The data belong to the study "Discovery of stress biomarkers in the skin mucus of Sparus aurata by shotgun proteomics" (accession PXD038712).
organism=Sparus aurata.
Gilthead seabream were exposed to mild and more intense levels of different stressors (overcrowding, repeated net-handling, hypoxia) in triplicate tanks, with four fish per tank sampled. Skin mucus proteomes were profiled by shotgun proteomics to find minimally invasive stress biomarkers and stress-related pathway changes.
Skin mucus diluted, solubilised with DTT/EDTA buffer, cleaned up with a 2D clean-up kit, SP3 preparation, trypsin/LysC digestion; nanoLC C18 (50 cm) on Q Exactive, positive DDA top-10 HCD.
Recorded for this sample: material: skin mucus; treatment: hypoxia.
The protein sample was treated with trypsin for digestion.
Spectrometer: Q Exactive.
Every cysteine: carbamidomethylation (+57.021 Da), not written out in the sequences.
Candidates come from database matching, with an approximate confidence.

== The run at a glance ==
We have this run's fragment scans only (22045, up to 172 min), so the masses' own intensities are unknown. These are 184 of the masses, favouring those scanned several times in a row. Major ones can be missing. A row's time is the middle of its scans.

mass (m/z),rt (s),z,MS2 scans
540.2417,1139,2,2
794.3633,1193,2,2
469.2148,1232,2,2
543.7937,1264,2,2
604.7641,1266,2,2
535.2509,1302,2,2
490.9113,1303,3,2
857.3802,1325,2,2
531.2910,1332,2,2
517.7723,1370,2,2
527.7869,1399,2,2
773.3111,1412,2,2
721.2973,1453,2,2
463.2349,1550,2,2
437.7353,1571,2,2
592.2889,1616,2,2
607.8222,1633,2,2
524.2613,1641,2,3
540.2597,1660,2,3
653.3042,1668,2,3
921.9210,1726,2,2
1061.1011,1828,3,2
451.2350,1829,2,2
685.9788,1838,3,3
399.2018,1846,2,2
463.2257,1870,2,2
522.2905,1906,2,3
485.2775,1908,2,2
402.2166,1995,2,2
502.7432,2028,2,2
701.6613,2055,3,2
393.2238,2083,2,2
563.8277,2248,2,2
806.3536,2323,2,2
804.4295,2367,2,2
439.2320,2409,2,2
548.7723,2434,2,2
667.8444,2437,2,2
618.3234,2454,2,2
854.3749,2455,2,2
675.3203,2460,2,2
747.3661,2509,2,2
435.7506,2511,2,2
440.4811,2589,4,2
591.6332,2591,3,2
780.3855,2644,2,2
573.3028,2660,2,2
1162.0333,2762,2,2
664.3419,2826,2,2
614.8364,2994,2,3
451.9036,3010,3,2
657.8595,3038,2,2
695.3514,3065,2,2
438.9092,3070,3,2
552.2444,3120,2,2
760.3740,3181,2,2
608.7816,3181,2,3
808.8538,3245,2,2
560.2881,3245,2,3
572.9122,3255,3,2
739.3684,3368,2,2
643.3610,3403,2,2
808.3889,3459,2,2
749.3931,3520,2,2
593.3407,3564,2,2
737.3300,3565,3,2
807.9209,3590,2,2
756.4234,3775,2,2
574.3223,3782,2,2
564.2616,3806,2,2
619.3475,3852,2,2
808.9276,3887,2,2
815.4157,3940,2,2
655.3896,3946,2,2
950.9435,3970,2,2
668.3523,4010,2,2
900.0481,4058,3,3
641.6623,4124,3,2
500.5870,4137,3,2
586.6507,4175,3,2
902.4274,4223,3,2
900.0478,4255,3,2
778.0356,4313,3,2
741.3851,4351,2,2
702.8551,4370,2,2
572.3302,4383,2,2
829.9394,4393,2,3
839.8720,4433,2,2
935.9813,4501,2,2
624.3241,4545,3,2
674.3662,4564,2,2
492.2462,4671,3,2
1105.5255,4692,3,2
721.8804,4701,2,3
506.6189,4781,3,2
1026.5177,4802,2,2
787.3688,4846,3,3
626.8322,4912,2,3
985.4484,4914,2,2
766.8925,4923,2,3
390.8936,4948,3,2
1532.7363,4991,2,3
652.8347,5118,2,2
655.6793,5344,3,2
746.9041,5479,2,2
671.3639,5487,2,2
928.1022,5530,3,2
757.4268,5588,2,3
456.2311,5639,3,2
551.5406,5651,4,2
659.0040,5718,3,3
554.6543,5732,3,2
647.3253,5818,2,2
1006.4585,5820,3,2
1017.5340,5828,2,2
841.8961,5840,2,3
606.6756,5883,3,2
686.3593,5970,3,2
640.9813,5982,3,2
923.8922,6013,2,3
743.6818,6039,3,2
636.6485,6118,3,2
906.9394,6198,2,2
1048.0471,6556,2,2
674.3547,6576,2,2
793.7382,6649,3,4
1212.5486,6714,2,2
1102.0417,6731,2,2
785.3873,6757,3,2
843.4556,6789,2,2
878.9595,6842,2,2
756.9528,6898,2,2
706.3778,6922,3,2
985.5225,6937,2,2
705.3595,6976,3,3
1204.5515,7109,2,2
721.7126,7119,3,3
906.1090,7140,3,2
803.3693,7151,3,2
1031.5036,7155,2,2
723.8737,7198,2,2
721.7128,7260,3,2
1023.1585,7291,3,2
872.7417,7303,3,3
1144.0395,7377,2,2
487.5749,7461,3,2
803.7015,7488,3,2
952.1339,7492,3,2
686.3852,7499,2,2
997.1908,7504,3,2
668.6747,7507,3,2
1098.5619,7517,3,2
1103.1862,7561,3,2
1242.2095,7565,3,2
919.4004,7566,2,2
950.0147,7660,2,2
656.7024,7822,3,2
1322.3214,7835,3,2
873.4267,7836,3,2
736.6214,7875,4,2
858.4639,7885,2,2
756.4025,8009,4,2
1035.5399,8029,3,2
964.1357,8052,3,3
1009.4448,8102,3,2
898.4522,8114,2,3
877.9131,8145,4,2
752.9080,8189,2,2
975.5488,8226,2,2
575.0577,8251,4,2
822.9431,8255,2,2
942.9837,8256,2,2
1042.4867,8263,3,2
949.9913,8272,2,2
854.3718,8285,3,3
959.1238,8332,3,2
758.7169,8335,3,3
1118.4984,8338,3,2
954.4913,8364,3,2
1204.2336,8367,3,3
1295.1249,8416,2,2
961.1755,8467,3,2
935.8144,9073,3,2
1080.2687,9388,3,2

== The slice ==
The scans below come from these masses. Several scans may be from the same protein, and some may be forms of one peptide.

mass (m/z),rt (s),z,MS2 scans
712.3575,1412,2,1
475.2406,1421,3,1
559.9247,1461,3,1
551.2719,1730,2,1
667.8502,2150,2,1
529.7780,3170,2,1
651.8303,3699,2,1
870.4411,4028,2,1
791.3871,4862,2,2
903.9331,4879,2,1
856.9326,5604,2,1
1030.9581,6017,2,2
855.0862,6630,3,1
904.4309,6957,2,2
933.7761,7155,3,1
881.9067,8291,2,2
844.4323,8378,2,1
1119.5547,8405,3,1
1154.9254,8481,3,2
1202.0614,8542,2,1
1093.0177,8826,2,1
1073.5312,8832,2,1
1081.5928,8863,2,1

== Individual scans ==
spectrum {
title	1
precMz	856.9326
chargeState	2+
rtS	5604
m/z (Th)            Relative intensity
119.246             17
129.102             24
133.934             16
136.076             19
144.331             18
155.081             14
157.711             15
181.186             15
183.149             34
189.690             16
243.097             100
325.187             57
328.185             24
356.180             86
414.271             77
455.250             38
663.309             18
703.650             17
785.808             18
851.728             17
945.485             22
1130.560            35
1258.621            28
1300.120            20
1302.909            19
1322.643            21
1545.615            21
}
Fragment ions:
414.271 → y4
945.485 → y9
1130.560 → y11
1258.621 → y12
243.097 → b2
356.180 → b3
455.250 → b4
129.102 → y1-H2O
328.185 → a3
155.081 → int(PG)
Proposed sequence: (ac)-AELVQGQASMNQPGLK
Conf.: fairly confident, 90%
Protein: Far upstream element-binding protein 3-like (LOC115581238, A0A671TP45)

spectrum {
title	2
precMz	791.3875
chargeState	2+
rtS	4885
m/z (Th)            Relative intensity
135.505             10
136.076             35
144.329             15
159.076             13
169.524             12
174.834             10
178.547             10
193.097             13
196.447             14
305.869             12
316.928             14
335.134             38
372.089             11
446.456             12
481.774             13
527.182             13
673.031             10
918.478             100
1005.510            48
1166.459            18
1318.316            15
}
Fragment ions:
918.478 → y9
1005.510 → y10
335.134 → b3
136.076 → imm(Y)
Proposed sequence: NGYELSPAAAANFTR
Conf.: tentative, 60%
Protein: Proteasome subunit beta (PSMB2, A0A671UXK8), if the peptide is right

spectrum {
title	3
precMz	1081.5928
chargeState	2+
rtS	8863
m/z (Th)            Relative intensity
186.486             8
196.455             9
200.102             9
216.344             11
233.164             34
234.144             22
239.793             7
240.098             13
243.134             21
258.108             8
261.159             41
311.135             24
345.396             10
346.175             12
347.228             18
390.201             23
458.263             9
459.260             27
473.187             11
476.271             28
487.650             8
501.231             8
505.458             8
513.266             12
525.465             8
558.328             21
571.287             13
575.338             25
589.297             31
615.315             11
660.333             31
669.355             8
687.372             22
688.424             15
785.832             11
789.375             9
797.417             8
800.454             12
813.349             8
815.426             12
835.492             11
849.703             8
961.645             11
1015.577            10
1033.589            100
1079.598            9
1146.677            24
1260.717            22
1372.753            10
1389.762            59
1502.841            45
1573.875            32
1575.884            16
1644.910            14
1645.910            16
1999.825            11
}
Fragment ions:
234.144 → y2
347.228 → y3
476.271 → y4
575.338 → y5
688.424 → y6
835.492 → y7
1033.589 → y9
1146.677 → y10
1260.717 → y11
1389.762 → y12
1502.841 → y13
1573.875 → y14
1644.910 → y15
261.159 → b2
390.201 → b3
589.297 → b5
660.333 → b6
458.263 → y4-H2O
1015.577 → y9-H2O
501.231 → b4-NH3
571.287 → b5-H2O
233.164 → a2
200.102 → int(QA)
240.098 → int(EQ-H2O)
243.134 → int(LE)
258.108 → int(EQ)
346.175 → int(PTF)
459.260 → int(LPTF)
558.328 → int(PTFLV)
687.372 → int(PTFLVE)
1645.910 → y15 isotope
Proposed sequence: FLEQAAIENLPTFLVELSK
Conf.: confident, 99%
Protein: Karyopherin (importin) beta 1 (KPNB1, A0A671W3J0)

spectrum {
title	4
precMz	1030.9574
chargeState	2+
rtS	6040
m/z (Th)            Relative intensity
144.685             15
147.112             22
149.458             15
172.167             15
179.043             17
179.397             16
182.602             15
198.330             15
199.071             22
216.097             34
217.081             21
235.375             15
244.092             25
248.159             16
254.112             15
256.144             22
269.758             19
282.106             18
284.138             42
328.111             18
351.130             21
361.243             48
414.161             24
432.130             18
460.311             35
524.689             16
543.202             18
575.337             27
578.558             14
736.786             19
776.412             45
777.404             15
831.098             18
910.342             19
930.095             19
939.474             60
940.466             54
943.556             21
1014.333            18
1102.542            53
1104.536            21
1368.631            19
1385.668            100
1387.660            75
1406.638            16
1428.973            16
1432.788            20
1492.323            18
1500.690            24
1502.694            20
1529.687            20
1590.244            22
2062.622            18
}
Fragment ions:
147.112 → y1
248.159 → y2
361.243 → y3
460.311 → y4
575.337 → y5
776.412 → y7
939.474 → y8
1102.542 → y9
1385.668 → y11
1500.690 → y12
217.081 → b2
1368.631 → y11-NH3
199.071 → b2-H2O
414.161 → b4-H2O
543.202 → b5-H2O
Proposed sequence: ESTNEDPWYYSNDVLTK
Conf.: confident, 99%
Protein: Neoverrucotoxin subunit beta-like (LOC115571480, A0A671Y352)

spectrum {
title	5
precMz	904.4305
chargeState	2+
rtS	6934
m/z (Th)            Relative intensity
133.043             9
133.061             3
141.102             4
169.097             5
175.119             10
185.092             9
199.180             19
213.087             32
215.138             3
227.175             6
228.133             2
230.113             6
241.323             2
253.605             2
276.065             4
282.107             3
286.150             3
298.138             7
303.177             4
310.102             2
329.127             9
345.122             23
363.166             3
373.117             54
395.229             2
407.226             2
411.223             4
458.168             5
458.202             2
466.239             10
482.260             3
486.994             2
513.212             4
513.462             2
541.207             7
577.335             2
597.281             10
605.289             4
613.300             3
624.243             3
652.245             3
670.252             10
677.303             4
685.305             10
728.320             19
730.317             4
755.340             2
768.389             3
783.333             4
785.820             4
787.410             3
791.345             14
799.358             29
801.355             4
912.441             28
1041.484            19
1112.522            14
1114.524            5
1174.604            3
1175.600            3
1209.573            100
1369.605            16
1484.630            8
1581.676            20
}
Fragment ions:
175.119 → y1
303.177 → y2
466.239 → y3
597.281 → y4
728.320 → y5
799.358 → y6
912.441 → y7
1041.484 → y8
1112.522 → y9
1209.573 → y10
605.289 → y10++
1369.605 → y11
685.305 → y11++
1484.630 → y12
1581.676 → y13
791.345 → y13++
227.175 → b2
286.150 → y2-NH3
199.180 → a2
141.102 → int(PA-CO)
169.097 → int(PA)
185.092 → int(PD-CO)
213.087 → int(PD)
276.065 → int(DC)
298.138 → int(PAE)
329.127 → int(CPA)
373.117 → int(PDC)
411.223 → int(PAEL)
458.168 → int(CPAE)
482.260 → int(PAELA)
541.207 → int(PDCPA)
613.300 → int(PAELAM)
670.252 → int(PDCPAE)
133.043 → imm(C(cam))
Proposed sequence: LIPDCPAELAMMYQR
Conf.: confident, 99%
Protein: Glutathione S-transferase rho (LOC115579343, A0A671U158)

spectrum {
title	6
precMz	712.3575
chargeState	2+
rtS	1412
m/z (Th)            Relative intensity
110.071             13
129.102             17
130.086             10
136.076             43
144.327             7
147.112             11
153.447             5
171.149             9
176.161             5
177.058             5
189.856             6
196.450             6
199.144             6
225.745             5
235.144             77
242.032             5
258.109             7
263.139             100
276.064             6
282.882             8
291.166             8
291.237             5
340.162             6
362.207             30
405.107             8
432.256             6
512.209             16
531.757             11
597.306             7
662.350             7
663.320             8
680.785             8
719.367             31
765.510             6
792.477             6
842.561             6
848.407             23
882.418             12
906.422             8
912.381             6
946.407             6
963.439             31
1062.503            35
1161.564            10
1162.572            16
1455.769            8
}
Fragment ions:
147.112 → y1
432.256 → y3
662.350 → y5
719.367 → y6
848.407 → y7
963.439 → y8
1062.503 → y9
531.757 → y9++
1161.564 → y10
263.139 → b2
362.207 → b3
129.102 → y1-H2O
130.086 → y1-NH3
946.407 → y8-NH3
235.144 → a2
171.149 → int(VV-CO)
199.144 → int(VV)
136.076 → imm(Y)
Proposed sequence: VYVVDEGTEREK
Conf.: confident, 99%
Protein: Gelsolin (GSN, A0A671YZN2)

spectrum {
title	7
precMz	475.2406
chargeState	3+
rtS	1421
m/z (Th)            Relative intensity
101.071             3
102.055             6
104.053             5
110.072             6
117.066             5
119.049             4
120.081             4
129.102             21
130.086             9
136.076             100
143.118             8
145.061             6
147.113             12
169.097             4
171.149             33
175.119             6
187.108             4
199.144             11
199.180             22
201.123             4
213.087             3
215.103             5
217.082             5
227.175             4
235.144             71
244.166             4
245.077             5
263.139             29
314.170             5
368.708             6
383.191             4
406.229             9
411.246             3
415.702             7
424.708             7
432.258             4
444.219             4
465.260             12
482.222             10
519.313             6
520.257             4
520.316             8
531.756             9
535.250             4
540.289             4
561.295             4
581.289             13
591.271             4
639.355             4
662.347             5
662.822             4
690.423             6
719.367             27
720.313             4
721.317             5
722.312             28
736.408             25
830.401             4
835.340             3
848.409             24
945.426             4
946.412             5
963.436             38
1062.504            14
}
Same neutral mass as scan 6, in a different charge state and at about the same time. Recurring here: that scan's y1, y3, y5, y6, y7, y8, y9 and y9++.
Fragment ions:
147.113 → y1
432.258 → y3
561.295 → y4
662.347 → y5
719.367 → y6
848.409 → y7
424.708 → y7++
963.436 → y8
482.222 → y8++
1062.504 → y9
531.756 → y9++
581.289 → y10++
662.822 → y11++
263.139 → b2
129.102 → y1-H2O
130.086 → y1-NH3
830.401 → y7-H2O
415.702 → y7-H2O++
945.426 → y8-H2O
946.412 → y8-NH3
235.144 → a2
171.149 → int(VV-CO)
187.108 → int(VD-CO)
199.144 → int(VV)
215.103 → int(VD)
217.082 → int(DE-CO)
245.077 → int(DE)
314.170 → int(VVD)
444.219 → int(GTER)
102.055 → imm(E)
136.076 → imm(Y)
Proposed sequence: VYVVDEGTEREK
Conf.: confident, 99%
Protein: Gelsolin (GSN, A0A671YZN2)

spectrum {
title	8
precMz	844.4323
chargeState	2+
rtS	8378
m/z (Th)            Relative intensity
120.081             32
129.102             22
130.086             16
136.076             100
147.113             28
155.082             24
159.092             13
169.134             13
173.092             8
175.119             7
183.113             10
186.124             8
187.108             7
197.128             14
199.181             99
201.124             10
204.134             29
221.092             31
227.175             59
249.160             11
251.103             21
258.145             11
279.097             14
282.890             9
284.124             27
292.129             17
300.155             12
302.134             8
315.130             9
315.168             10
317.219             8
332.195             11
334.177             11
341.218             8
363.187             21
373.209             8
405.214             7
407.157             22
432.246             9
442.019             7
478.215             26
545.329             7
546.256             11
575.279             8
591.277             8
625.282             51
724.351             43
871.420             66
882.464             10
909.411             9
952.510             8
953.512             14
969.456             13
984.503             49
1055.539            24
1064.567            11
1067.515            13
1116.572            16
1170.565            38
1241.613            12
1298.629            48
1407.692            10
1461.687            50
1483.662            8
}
Fragment ions:
147.113 → y1
363.187 → y3
478.215 → y4
625.282 → y5
724.351 → y6
871.420 → y7
984.503 → y8
1055.539 → y9
1170.565 → y10
1241.613 → y11
1298.629 → y12
1461.687 → y13
227.175 → b2
129.102 → y1-H2O
130.086 → y1-NH3
258.145 → y2-H2O
199.181 → a2
221.092 → int(YG)
292.129 → int(YGA)
300.155 → int(DAL)
315.130 → int(GADA)
332.195 → int(ALF)
334.177 → int(LYG)
405.214 → int(LYGA)
407.157 → int(YGAD)
120.081 → imm(F)
136.076 → imm(Y)
Proposed sequence: ILYGADALFVFDSEK
Conf.: confident, 99%
Protein: Neoverrucotoxin subunit beta-like (LOC115571480, A0A671Y352)

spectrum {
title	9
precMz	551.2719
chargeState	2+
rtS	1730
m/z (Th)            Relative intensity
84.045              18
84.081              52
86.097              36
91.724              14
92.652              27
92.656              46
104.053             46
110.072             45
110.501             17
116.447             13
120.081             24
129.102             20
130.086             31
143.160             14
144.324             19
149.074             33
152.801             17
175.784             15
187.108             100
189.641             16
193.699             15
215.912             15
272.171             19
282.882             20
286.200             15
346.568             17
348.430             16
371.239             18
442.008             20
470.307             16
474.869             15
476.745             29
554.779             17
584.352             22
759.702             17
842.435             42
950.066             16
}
Fragment ions:
272.171 → y2
371.239 → y3
470.307 → y4
584.352 → y5
842.435 → y7
476.745 → y8-H2O++
84.045 → imm(E-H2O)
104.053 → imm(M)
Proposed sequence: MQEENVVPR
Conf.: confident, 99%
Protein: Leucine rich pentatricopeptide repeat containing (LRPPRC, A0A671YBL8)

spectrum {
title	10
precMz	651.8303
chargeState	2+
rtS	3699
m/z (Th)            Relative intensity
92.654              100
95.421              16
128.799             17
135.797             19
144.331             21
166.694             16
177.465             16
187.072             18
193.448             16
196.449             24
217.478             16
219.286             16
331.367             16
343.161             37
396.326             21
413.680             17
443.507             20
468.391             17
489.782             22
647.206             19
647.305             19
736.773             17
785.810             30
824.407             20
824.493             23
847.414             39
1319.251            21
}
Fragment ions:
647.305 → y5
847.414 → y7
343.161 → b3
Proposed sequence: VDQISIEEVDR
Conf.: fairly confident, 90%
Protein: Developmentally-regulated GTP-binding protein 2 (DRG2, A0A671X2H4)

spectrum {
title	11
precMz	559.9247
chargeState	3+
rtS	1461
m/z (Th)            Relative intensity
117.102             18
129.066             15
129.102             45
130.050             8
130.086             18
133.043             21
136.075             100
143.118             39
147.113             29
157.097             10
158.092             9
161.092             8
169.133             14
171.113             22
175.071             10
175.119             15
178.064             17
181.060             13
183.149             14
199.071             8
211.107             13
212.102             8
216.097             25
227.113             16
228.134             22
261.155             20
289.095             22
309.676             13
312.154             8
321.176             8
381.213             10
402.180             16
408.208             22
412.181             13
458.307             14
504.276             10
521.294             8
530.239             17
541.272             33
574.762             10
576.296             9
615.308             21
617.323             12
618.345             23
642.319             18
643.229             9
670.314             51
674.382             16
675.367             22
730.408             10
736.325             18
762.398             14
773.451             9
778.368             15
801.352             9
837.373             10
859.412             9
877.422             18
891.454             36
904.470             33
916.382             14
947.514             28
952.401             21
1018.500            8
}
Fragment ions:
147.113 → y1
321.176 → y3
161.092 → y3++
408.208 → y4
521.294 → y5
618.345 → y6
309.676 → y6++
675.367 → y7
762.398 → y8
877.422 → y9
541.272 → b5
670.314 → b6
801.352 → b7
916.382 → b8
129.102 → y1-H2O
130.086 → y1-NH3
859.412 → y9-H2O
227.113 → b2-NH3
642.319 → a6
Proposed sequence: SRPAEEMDSGPISSSK
Conf.: fairly confident, 90%
Protein: Caspase-3 (CASP3, A0A671VEE6)

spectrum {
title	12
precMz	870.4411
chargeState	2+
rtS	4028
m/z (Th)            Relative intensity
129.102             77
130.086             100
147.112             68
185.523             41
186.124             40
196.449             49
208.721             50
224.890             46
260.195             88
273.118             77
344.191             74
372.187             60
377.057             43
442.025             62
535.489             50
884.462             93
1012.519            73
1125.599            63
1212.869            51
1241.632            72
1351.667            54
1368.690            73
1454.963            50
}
Fragment ions:
147.112 → y1
260.195 → y2
884.462 → y8
1012.519 → y9
1125.599 → y10
1368.690 → y12
273.118 → b3
372.187 → b4
129.102 → y1-H2O
130.086 → y1-NH3
1351.667 → y12-NH3
344.191 → a4
Proposed sequence: ASNVQDIQGHMEAVIK
Conf.: fairly confident, 90%
Protein: Neoverrucotoxin subunit beta-like (LOC115571480, A0A671Y352)

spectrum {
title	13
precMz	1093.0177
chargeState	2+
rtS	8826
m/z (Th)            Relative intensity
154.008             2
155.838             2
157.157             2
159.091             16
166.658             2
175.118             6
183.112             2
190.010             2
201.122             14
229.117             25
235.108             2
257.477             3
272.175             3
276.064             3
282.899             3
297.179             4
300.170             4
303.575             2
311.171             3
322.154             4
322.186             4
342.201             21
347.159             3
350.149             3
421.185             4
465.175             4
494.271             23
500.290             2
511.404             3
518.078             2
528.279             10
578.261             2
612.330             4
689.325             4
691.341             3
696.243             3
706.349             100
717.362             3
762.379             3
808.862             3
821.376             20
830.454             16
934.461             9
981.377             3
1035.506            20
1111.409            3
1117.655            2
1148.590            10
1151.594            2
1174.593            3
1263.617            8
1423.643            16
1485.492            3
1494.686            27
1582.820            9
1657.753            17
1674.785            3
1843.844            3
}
Fragment ions:
175.118 → y1
322.186 → y2
494.271 → y4
706.349 → y6
821.376 → y7
934.461 → y8
1035.506 → y9
1148.590 → y10
1263.617 → y11
1423.643 → y12
1494.686 → y13
1657.753 → y14
229.117 → b2
342.201 → b3
528.279 → b4
691.341 → b5
762.379 → b6
689.325 → y6-NH3
201.122 → a2
235.108 → int(YA)
272.175 → int(LW-CO)
276.064 → int(CD)
300.170 → int(LW)
322.154 → int(WY-CO)
350.149 → int(WY)
421.185 → int(WYA)
159.091 → imm(W)
Proposed sequence: DLLWYACDLTLDPDTAFR
Conf.: confident, 99%
Protein: Neoverrucotoxin subunit beta-like (LOC115571480, A0A671Y352)

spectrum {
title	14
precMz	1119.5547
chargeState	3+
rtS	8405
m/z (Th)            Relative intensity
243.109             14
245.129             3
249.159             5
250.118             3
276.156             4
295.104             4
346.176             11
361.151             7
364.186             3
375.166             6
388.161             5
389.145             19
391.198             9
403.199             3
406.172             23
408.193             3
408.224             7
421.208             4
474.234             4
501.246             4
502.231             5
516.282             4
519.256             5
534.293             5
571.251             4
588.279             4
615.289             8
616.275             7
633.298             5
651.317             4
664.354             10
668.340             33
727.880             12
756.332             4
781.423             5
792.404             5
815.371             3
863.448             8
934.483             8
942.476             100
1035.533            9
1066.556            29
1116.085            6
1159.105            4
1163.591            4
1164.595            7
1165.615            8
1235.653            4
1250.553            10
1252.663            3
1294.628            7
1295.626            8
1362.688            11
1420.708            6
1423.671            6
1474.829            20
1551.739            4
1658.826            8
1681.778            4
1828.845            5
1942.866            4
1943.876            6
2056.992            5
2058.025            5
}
Fragment ions:
408.224 → y3
668.340 → y5
781.423 → y6
1066.556 → y9
1165.615 → y10
1474.829 → y13
1159.105 → y21++
1362.688 → y24++
243.109 → b2
406.172 → b3
519.256 → b4
633.298 → b5
391.198 → y3-NH3
651.317 → y5-NH3
388.161 → b3-H2O
389.145 → b3-NH3
501.246 → b4-H2O
502.231 → b4-NH3
615.289 → b5-H2O
616.275 → b5-NH3
245.129 → int(PF)
375.166 → int(PYN)
408.193 → int(PFY)
Proposed sequence: QNYLNPFYSPAYSEAHPVLVPSTLPYNFK
Conf.: fairly confident, 90%
Protein: Myotubularin related protein 6 (MTMR6, A0A671WC50)

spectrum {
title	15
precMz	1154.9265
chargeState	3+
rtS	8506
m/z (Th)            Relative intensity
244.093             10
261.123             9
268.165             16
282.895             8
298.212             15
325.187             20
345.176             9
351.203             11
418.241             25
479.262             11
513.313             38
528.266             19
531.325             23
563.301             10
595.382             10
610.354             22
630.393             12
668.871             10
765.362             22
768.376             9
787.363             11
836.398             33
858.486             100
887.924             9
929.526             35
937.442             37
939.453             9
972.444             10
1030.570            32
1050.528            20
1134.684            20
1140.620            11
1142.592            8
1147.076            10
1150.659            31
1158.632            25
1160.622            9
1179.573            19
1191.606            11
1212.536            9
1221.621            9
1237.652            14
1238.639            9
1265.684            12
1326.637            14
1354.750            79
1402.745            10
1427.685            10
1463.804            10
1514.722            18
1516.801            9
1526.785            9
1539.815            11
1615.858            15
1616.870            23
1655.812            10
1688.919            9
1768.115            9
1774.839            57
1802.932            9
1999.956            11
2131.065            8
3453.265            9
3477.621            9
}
Fragment ions:
563.301 → y5
765.362 → y7
836.398 → y8
937.442 → y9
1050.528 → y10
1179.573 → y11
1326.637 → y12
1427.685 → y13
1514.722 → y14
1774.839 → y16
887.924 → y16++
1999.956 → y18
595.382 → b6
1134.684 → b11
1463.804 → b14
1688.919 → b16
345.176 → y3-H2O
268.165 → int(LPG)
610.354 → int(PGLTLQ)
Proposed sequence: LLPGLTLQGQITNNPQPYSTFEITASDSIESK
Conf.: fairly confident, 90%
Protein: Neoverrucotoxin subunit beta-like (LOC115571480, A0A671Y352)

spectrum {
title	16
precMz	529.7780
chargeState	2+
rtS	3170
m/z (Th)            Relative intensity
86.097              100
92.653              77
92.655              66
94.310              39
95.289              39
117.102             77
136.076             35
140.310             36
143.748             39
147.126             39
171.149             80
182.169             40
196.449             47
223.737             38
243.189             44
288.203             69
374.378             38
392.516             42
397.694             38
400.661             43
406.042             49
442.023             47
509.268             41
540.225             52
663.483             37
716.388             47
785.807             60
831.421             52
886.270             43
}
Fragment ions:
288.203 → y2
716.388 → y6
831.421 → y7
509.268 → b5-H2O
86.097 → imm(L/I)
Proposed sequence: VQDALEDLR
Conf.: fairly confident, 90%
Protein: Neoverrucotoxin subunit beta-like (LOC115571480, A0A671Y352)

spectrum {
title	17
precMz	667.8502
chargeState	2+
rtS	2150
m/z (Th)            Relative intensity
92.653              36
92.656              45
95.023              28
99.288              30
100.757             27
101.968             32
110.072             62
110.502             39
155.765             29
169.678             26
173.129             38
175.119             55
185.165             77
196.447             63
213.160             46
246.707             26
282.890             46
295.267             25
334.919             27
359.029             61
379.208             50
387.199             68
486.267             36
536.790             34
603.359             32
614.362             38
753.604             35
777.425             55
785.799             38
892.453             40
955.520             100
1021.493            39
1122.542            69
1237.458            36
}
Fragment ions:
175.119 → y1
387.199 → y3
486.267 → y4
614.362 → y5
777.425 → y6
892.453 → y7
1021.493 → y8
1122.542 → y9
213.160 → b2
185.165 → a2
Proposed sequence: VITEDYKVPDR
Conf.: confident, 99%
Protein: Far upstream element-binding protein 3-like (LOC115581238, A0A671TP45)

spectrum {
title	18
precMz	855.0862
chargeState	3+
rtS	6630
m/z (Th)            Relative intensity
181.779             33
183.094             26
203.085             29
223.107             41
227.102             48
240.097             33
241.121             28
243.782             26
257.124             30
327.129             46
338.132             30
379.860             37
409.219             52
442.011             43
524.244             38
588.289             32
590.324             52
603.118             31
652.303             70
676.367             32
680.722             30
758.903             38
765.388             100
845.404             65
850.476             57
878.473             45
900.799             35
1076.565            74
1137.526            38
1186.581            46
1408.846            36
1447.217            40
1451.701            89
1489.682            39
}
Fragment ions:
409.219 → y3
524.244 → y4
652.303 → y5
765.388 → y6
878.473 → y7
1451.701 → y12
845.404 → y14-H2O++
Proposed sequence: (ac)-MAPKGSNKQQSEEDLLLQDFSR
Conf.: tentative, 60%
Also possible: MAPKGSNK(ac)QQSEEDLLLQDFSR - doubtful, 15%; MAPK(ac)GSNKQQSEEDLLLQDFSR - doubtful, 15%
Localization is not certain.
Protein: Translocon-associated protein subunit gamma (SSR3, A0A671YD15)

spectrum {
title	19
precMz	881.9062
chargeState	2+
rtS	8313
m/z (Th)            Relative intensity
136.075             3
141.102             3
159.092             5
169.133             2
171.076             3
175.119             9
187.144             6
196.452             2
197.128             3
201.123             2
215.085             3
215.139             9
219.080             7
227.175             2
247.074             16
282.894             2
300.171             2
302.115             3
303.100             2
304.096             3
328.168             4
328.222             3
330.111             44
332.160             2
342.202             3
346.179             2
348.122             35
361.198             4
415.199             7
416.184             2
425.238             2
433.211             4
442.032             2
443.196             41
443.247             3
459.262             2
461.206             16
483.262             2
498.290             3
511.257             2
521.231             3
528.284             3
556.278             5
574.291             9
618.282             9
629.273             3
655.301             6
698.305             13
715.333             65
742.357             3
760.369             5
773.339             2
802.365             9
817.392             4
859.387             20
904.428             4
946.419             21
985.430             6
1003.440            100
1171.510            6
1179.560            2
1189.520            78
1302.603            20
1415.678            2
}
Fragment ions:
175.119 → y1
361.198 → y2
521.231 → y3
618.282 → y4
715.333 → y5
802.365 → y6
859.387 → y7
946.419 → y8
1003.440 → y9
1189.520 → y10
1302.603 → y11
1415.678 → y12
247.074 → b2
348.122 → b3
461.206 → b4
574.291 → b5
760.369 → b6
817.392 → b7
904.428 → b8
698.305 → y5-NH3
985.430 → y9-H2O
1171.510 → y10-H2O
330.111 → b3-H2O
443.196 → b4-H2O
556.278 → b5-H2O
742.357 → b6-H2O
219.080 → a2
433.211 → a4
187.144 → int(TL-CO)
197.128 → int(TL-H2O)
215.139 → int(TL)
227.175 → int(LL)
300.171 → int(LW)
328.168 → int(MTL-H2O)
328.222 → int(TLL)
346.179 → int(MTL)
459.262 → int(MTLL)
159.092 → imm(W)
Proposed sequence: DMTLLWGSGSPPCWR
Conf.: confident, 99%
Protein: Glutathione S-transferase rho (LOC115579343, A0A671U158)

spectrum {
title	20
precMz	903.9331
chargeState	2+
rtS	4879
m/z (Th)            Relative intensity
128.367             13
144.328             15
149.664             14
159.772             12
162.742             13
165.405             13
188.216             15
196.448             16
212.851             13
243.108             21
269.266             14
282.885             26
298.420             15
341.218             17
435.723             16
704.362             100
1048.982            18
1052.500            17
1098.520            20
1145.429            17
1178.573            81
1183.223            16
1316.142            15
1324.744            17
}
Fragment ions:
704.362 → y6
1178.573 → y10
243.108 → b2
Proposed sequence: NQGETVPFTEPPESFK
Conf.: tentative, 60%
Protein: Leucine rich pentatricopeptide repeat containing (LRPPRC, A0A671YBL8), if the peptide is right

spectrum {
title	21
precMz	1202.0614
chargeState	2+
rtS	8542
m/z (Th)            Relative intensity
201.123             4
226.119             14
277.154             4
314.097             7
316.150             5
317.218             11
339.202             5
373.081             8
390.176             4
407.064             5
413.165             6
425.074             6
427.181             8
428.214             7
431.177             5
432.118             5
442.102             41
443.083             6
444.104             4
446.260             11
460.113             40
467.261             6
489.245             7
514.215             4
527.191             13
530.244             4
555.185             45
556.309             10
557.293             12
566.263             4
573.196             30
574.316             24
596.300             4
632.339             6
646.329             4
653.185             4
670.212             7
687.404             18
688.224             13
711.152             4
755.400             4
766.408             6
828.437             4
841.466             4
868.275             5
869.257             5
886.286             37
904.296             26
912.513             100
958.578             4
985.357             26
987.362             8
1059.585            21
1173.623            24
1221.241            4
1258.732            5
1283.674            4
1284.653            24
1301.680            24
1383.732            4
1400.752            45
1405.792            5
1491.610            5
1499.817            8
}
Fragment ions:
317.218 → y3
446.260 → y4
574.316 → y5
687.404 → y6
912.513 → y8
1059.585 → y9
1173.623 → y10
1301.680 → y11
1400.752 → y12
1499.817 → y13
373.081 → b3
460.113 → b4
573.196 → b5
688.224 → b6
904.296 → b8
1491.610 → b13
556.309 → y5-H2O
557.293 → y5-NH3
1283.674 → y11-H2O
1284.653 → y11-NH3
1383.732 → y12-NH3
442.102 → b4-H2O
443.083 → b4-NH3
555.185 → b5-H2O
670.212 → b6-H2O
886.286 → b8-H2O
985.357 → b9-H2O
432.118 → a4
201.123 → int(SL)
226.119 → int(PQ)
316.150 → int(DSL)
339.202 → int(PQI)
390.176 → int(QNF)
413.165 → int(N(-nh3)DSL)
428.214 → int(IQEG)
431.177 → int(DSLD)
467.261 → int(PQIQ)
489.245 → int(VQNF)
596.300 → int(PQIQE)
Proposed sequence: CN(-nh3)DSLDDTVVQNFPQIQEGLK
Conf.: leaning, 75%
Protein: Neoverrucotoxin subunit beta-like (LOC115571480, A0A671Y352), if the peptide is right

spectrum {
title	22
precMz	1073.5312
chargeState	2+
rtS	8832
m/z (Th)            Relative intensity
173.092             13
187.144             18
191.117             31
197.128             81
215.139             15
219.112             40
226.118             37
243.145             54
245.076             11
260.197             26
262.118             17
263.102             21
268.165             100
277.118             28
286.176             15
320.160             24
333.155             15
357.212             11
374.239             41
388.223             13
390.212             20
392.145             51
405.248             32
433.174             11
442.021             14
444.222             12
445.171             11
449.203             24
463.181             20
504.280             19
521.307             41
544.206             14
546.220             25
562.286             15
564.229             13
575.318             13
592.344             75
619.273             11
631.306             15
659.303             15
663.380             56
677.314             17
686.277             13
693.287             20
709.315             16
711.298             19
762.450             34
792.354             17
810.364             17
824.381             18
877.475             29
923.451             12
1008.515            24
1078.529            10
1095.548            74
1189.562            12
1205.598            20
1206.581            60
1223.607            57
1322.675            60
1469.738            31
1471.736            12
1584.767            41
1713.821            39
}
Fragment ions:
260.197 → y2
374.239 → y3
521.307 → y4
592.344 → y5
663.380 → y6
762.450 → y7
877.475 → y8
1008.515 → y9
1095.548 → y10
1223.607 → y11
1322.675 → y12
1469.738 → y13
1584.767 → y14
1713.821 → y15
215.139 → b2
286.176 → b3
562.286 → b5
677.314 → b6
824.381 → b7
923.451 → b8
357.212 → y3-NH3
504.280 → y4-NH3
575.318 → y5-NH3
1078.529 → y10-NH3
1205.598 → y11-H2O
1206.581 → y11-NH3
197.128 → b2-H2O
268.165 → b3-H2O
659.303 → b6-H2O
187.144 → a2
173.092 → int(TA)
191.117 → int(AF-CO)
219.112 → int(AF)
243.145 → int(NK)
245.076 → int(ED)
262.118 → int(FN)
263.102 → int(DF)
277.118 → int(FE)
320.160 → int(TAF)
333.155 → int(AFN)
390.212 → int(FNK)
392.145 → int(FED)
433.174 → int(SMDV)
449.203 → int(TAFE)
463.181 → int(AFED)
Proposed sequence: ITAFEDFVQSMDVAAFNKI
Conf.: confident, 99%
Protein: Elongation factor 1-beta (EEF1B2, A0A671YXD7)

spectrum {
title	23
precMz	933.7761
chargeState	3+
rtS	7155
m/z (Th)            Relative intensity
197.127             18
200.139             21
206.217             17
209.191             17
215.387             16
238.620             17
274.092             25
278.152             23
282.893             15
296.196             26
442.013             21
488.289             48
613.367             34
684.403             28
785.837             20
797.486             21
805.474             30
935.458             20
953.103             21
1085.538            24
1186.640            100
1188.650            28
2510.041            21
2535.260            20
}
Fragment ions:
613.367 → y5
684.403 → y6
797.486 → y7
1186.640 → y10
Proposed sequence: EGISQTDTTNTFCGTPEYLAPEVLR
Conf.: tentative, 60%
Protein: Serine/threonine-protein kinase Sgk1 (SGK3, A0A671YNV7), if the peptide is right

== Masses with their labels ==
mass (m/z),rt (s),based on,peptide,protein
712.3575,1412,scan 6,VYVVDEGTEREK,GSN
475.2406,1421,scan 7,VYVVDEGTEREK,GSN
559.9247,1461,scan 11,SRPAEEMDSGPISSSK,CASP3
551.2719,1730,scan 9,MQEENVVPR,LRPPRC
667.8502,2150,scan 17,VITEDYKVPDR,Far upstream element-binding protein 3-like (A0A671TP45)
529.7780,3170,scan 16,VQDALEDLR,Neoverrucotoxin subunit beta-like (A0A671Y352)
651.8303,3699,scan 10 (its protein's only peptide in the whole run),VDQISIEEVDR,DRG2 (rests on one peptide)
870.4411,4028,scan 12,ASNVQDIQGHMEAVIK,Neoverrucotoxin subunit beta-like (A0A671Y352)
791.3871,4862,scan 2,NGYELSPAAAANFTR (uncertain),"PSMB2, if the peptide is right"
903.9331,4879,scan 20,NQGETVPFTEPPESFK (uncertain),"LRPPRC, if the peptide is right"
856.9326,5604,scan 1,(ac)-AELVQGQASMNQPGLK,Far upstream element-binding protein 3-like (A0A671TP45)
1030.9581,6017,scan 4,ESTNEDPWYYSNDVLTK,Neoverrucotoxin subunit beta-like (A0A671Y352)
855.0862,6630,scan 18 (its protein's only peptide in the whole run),(ac)-MAPKGSNKQQSEEDLLLQDFSR (site uncertain),SSR3 (rests on one peptide)
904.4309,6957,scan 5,LIPDCPAELAMMYQR,Glutathione S-transferase rho (A0A671U158)
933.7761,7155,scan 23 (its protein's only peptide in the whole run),EGISQTDTTNTFCGTPEYLAPEVLR (uncertain),"SGK3, if the peptide is right (rests on one peptide)"
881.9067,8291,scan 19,DMTLLWGSGSPPCWR,Glutathione S-transferase rho (A0A671U158)
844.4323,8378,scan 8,ILYGADALFVFDSEK,Neoverrucotoxin subunit beta-like (A0A671Y352)
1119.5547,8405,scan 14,QNYLNPFYSPAYSEAHPVLVPSTLPYNFK,MTMR6
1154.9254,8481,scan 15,LLPGLTLQGQITNNPQPYSTFEITASDSIESK,Neoverrucotoxin subunit beta-like (A0A671Y352)
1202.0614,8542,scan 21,CN(-nh3)DSLDDTVVQNFPQIQEGLK (uncertain),"Neoverrucotoxin subunit beta-like (A0A671Y352), if the peptide is right"
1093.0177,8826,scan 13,DLLWYACDLTLDPDTAFR,Neoverrucotoxin subunit beta-like (A0A671Y352)
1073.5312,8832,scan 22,ITAFEDFVQSMDVAAFNKI,EEF1B2
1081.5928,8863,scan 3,FLEQAAIENLPTFLVELSK,KPNB1

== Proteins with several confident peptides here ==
- Scans 1 and 17: 2 peptides of Far upstream element-binding protein 3-like (LOC115581238, A0A671TP45). These scans cover residues 3-18 and 81-91 of its 562 residues.
- Scans 4, 8, 12, 13, 15 and 16: 6 peptides of Neoverrucotoxin subunit beta-like (LOC115571480, A0A671Y352). These scans cover residues 29-60, 141-155, 158-173, 269-277, 437-453 and 518-535 of its 701 residues. Scan 21 may belong here too.
- Scans 5 and 19: 2 peptides of Glutathione S-transferase rho (LOC115579343, A0A671U158). These scans cover residues 75-89 and 159-173 of its 296 residues.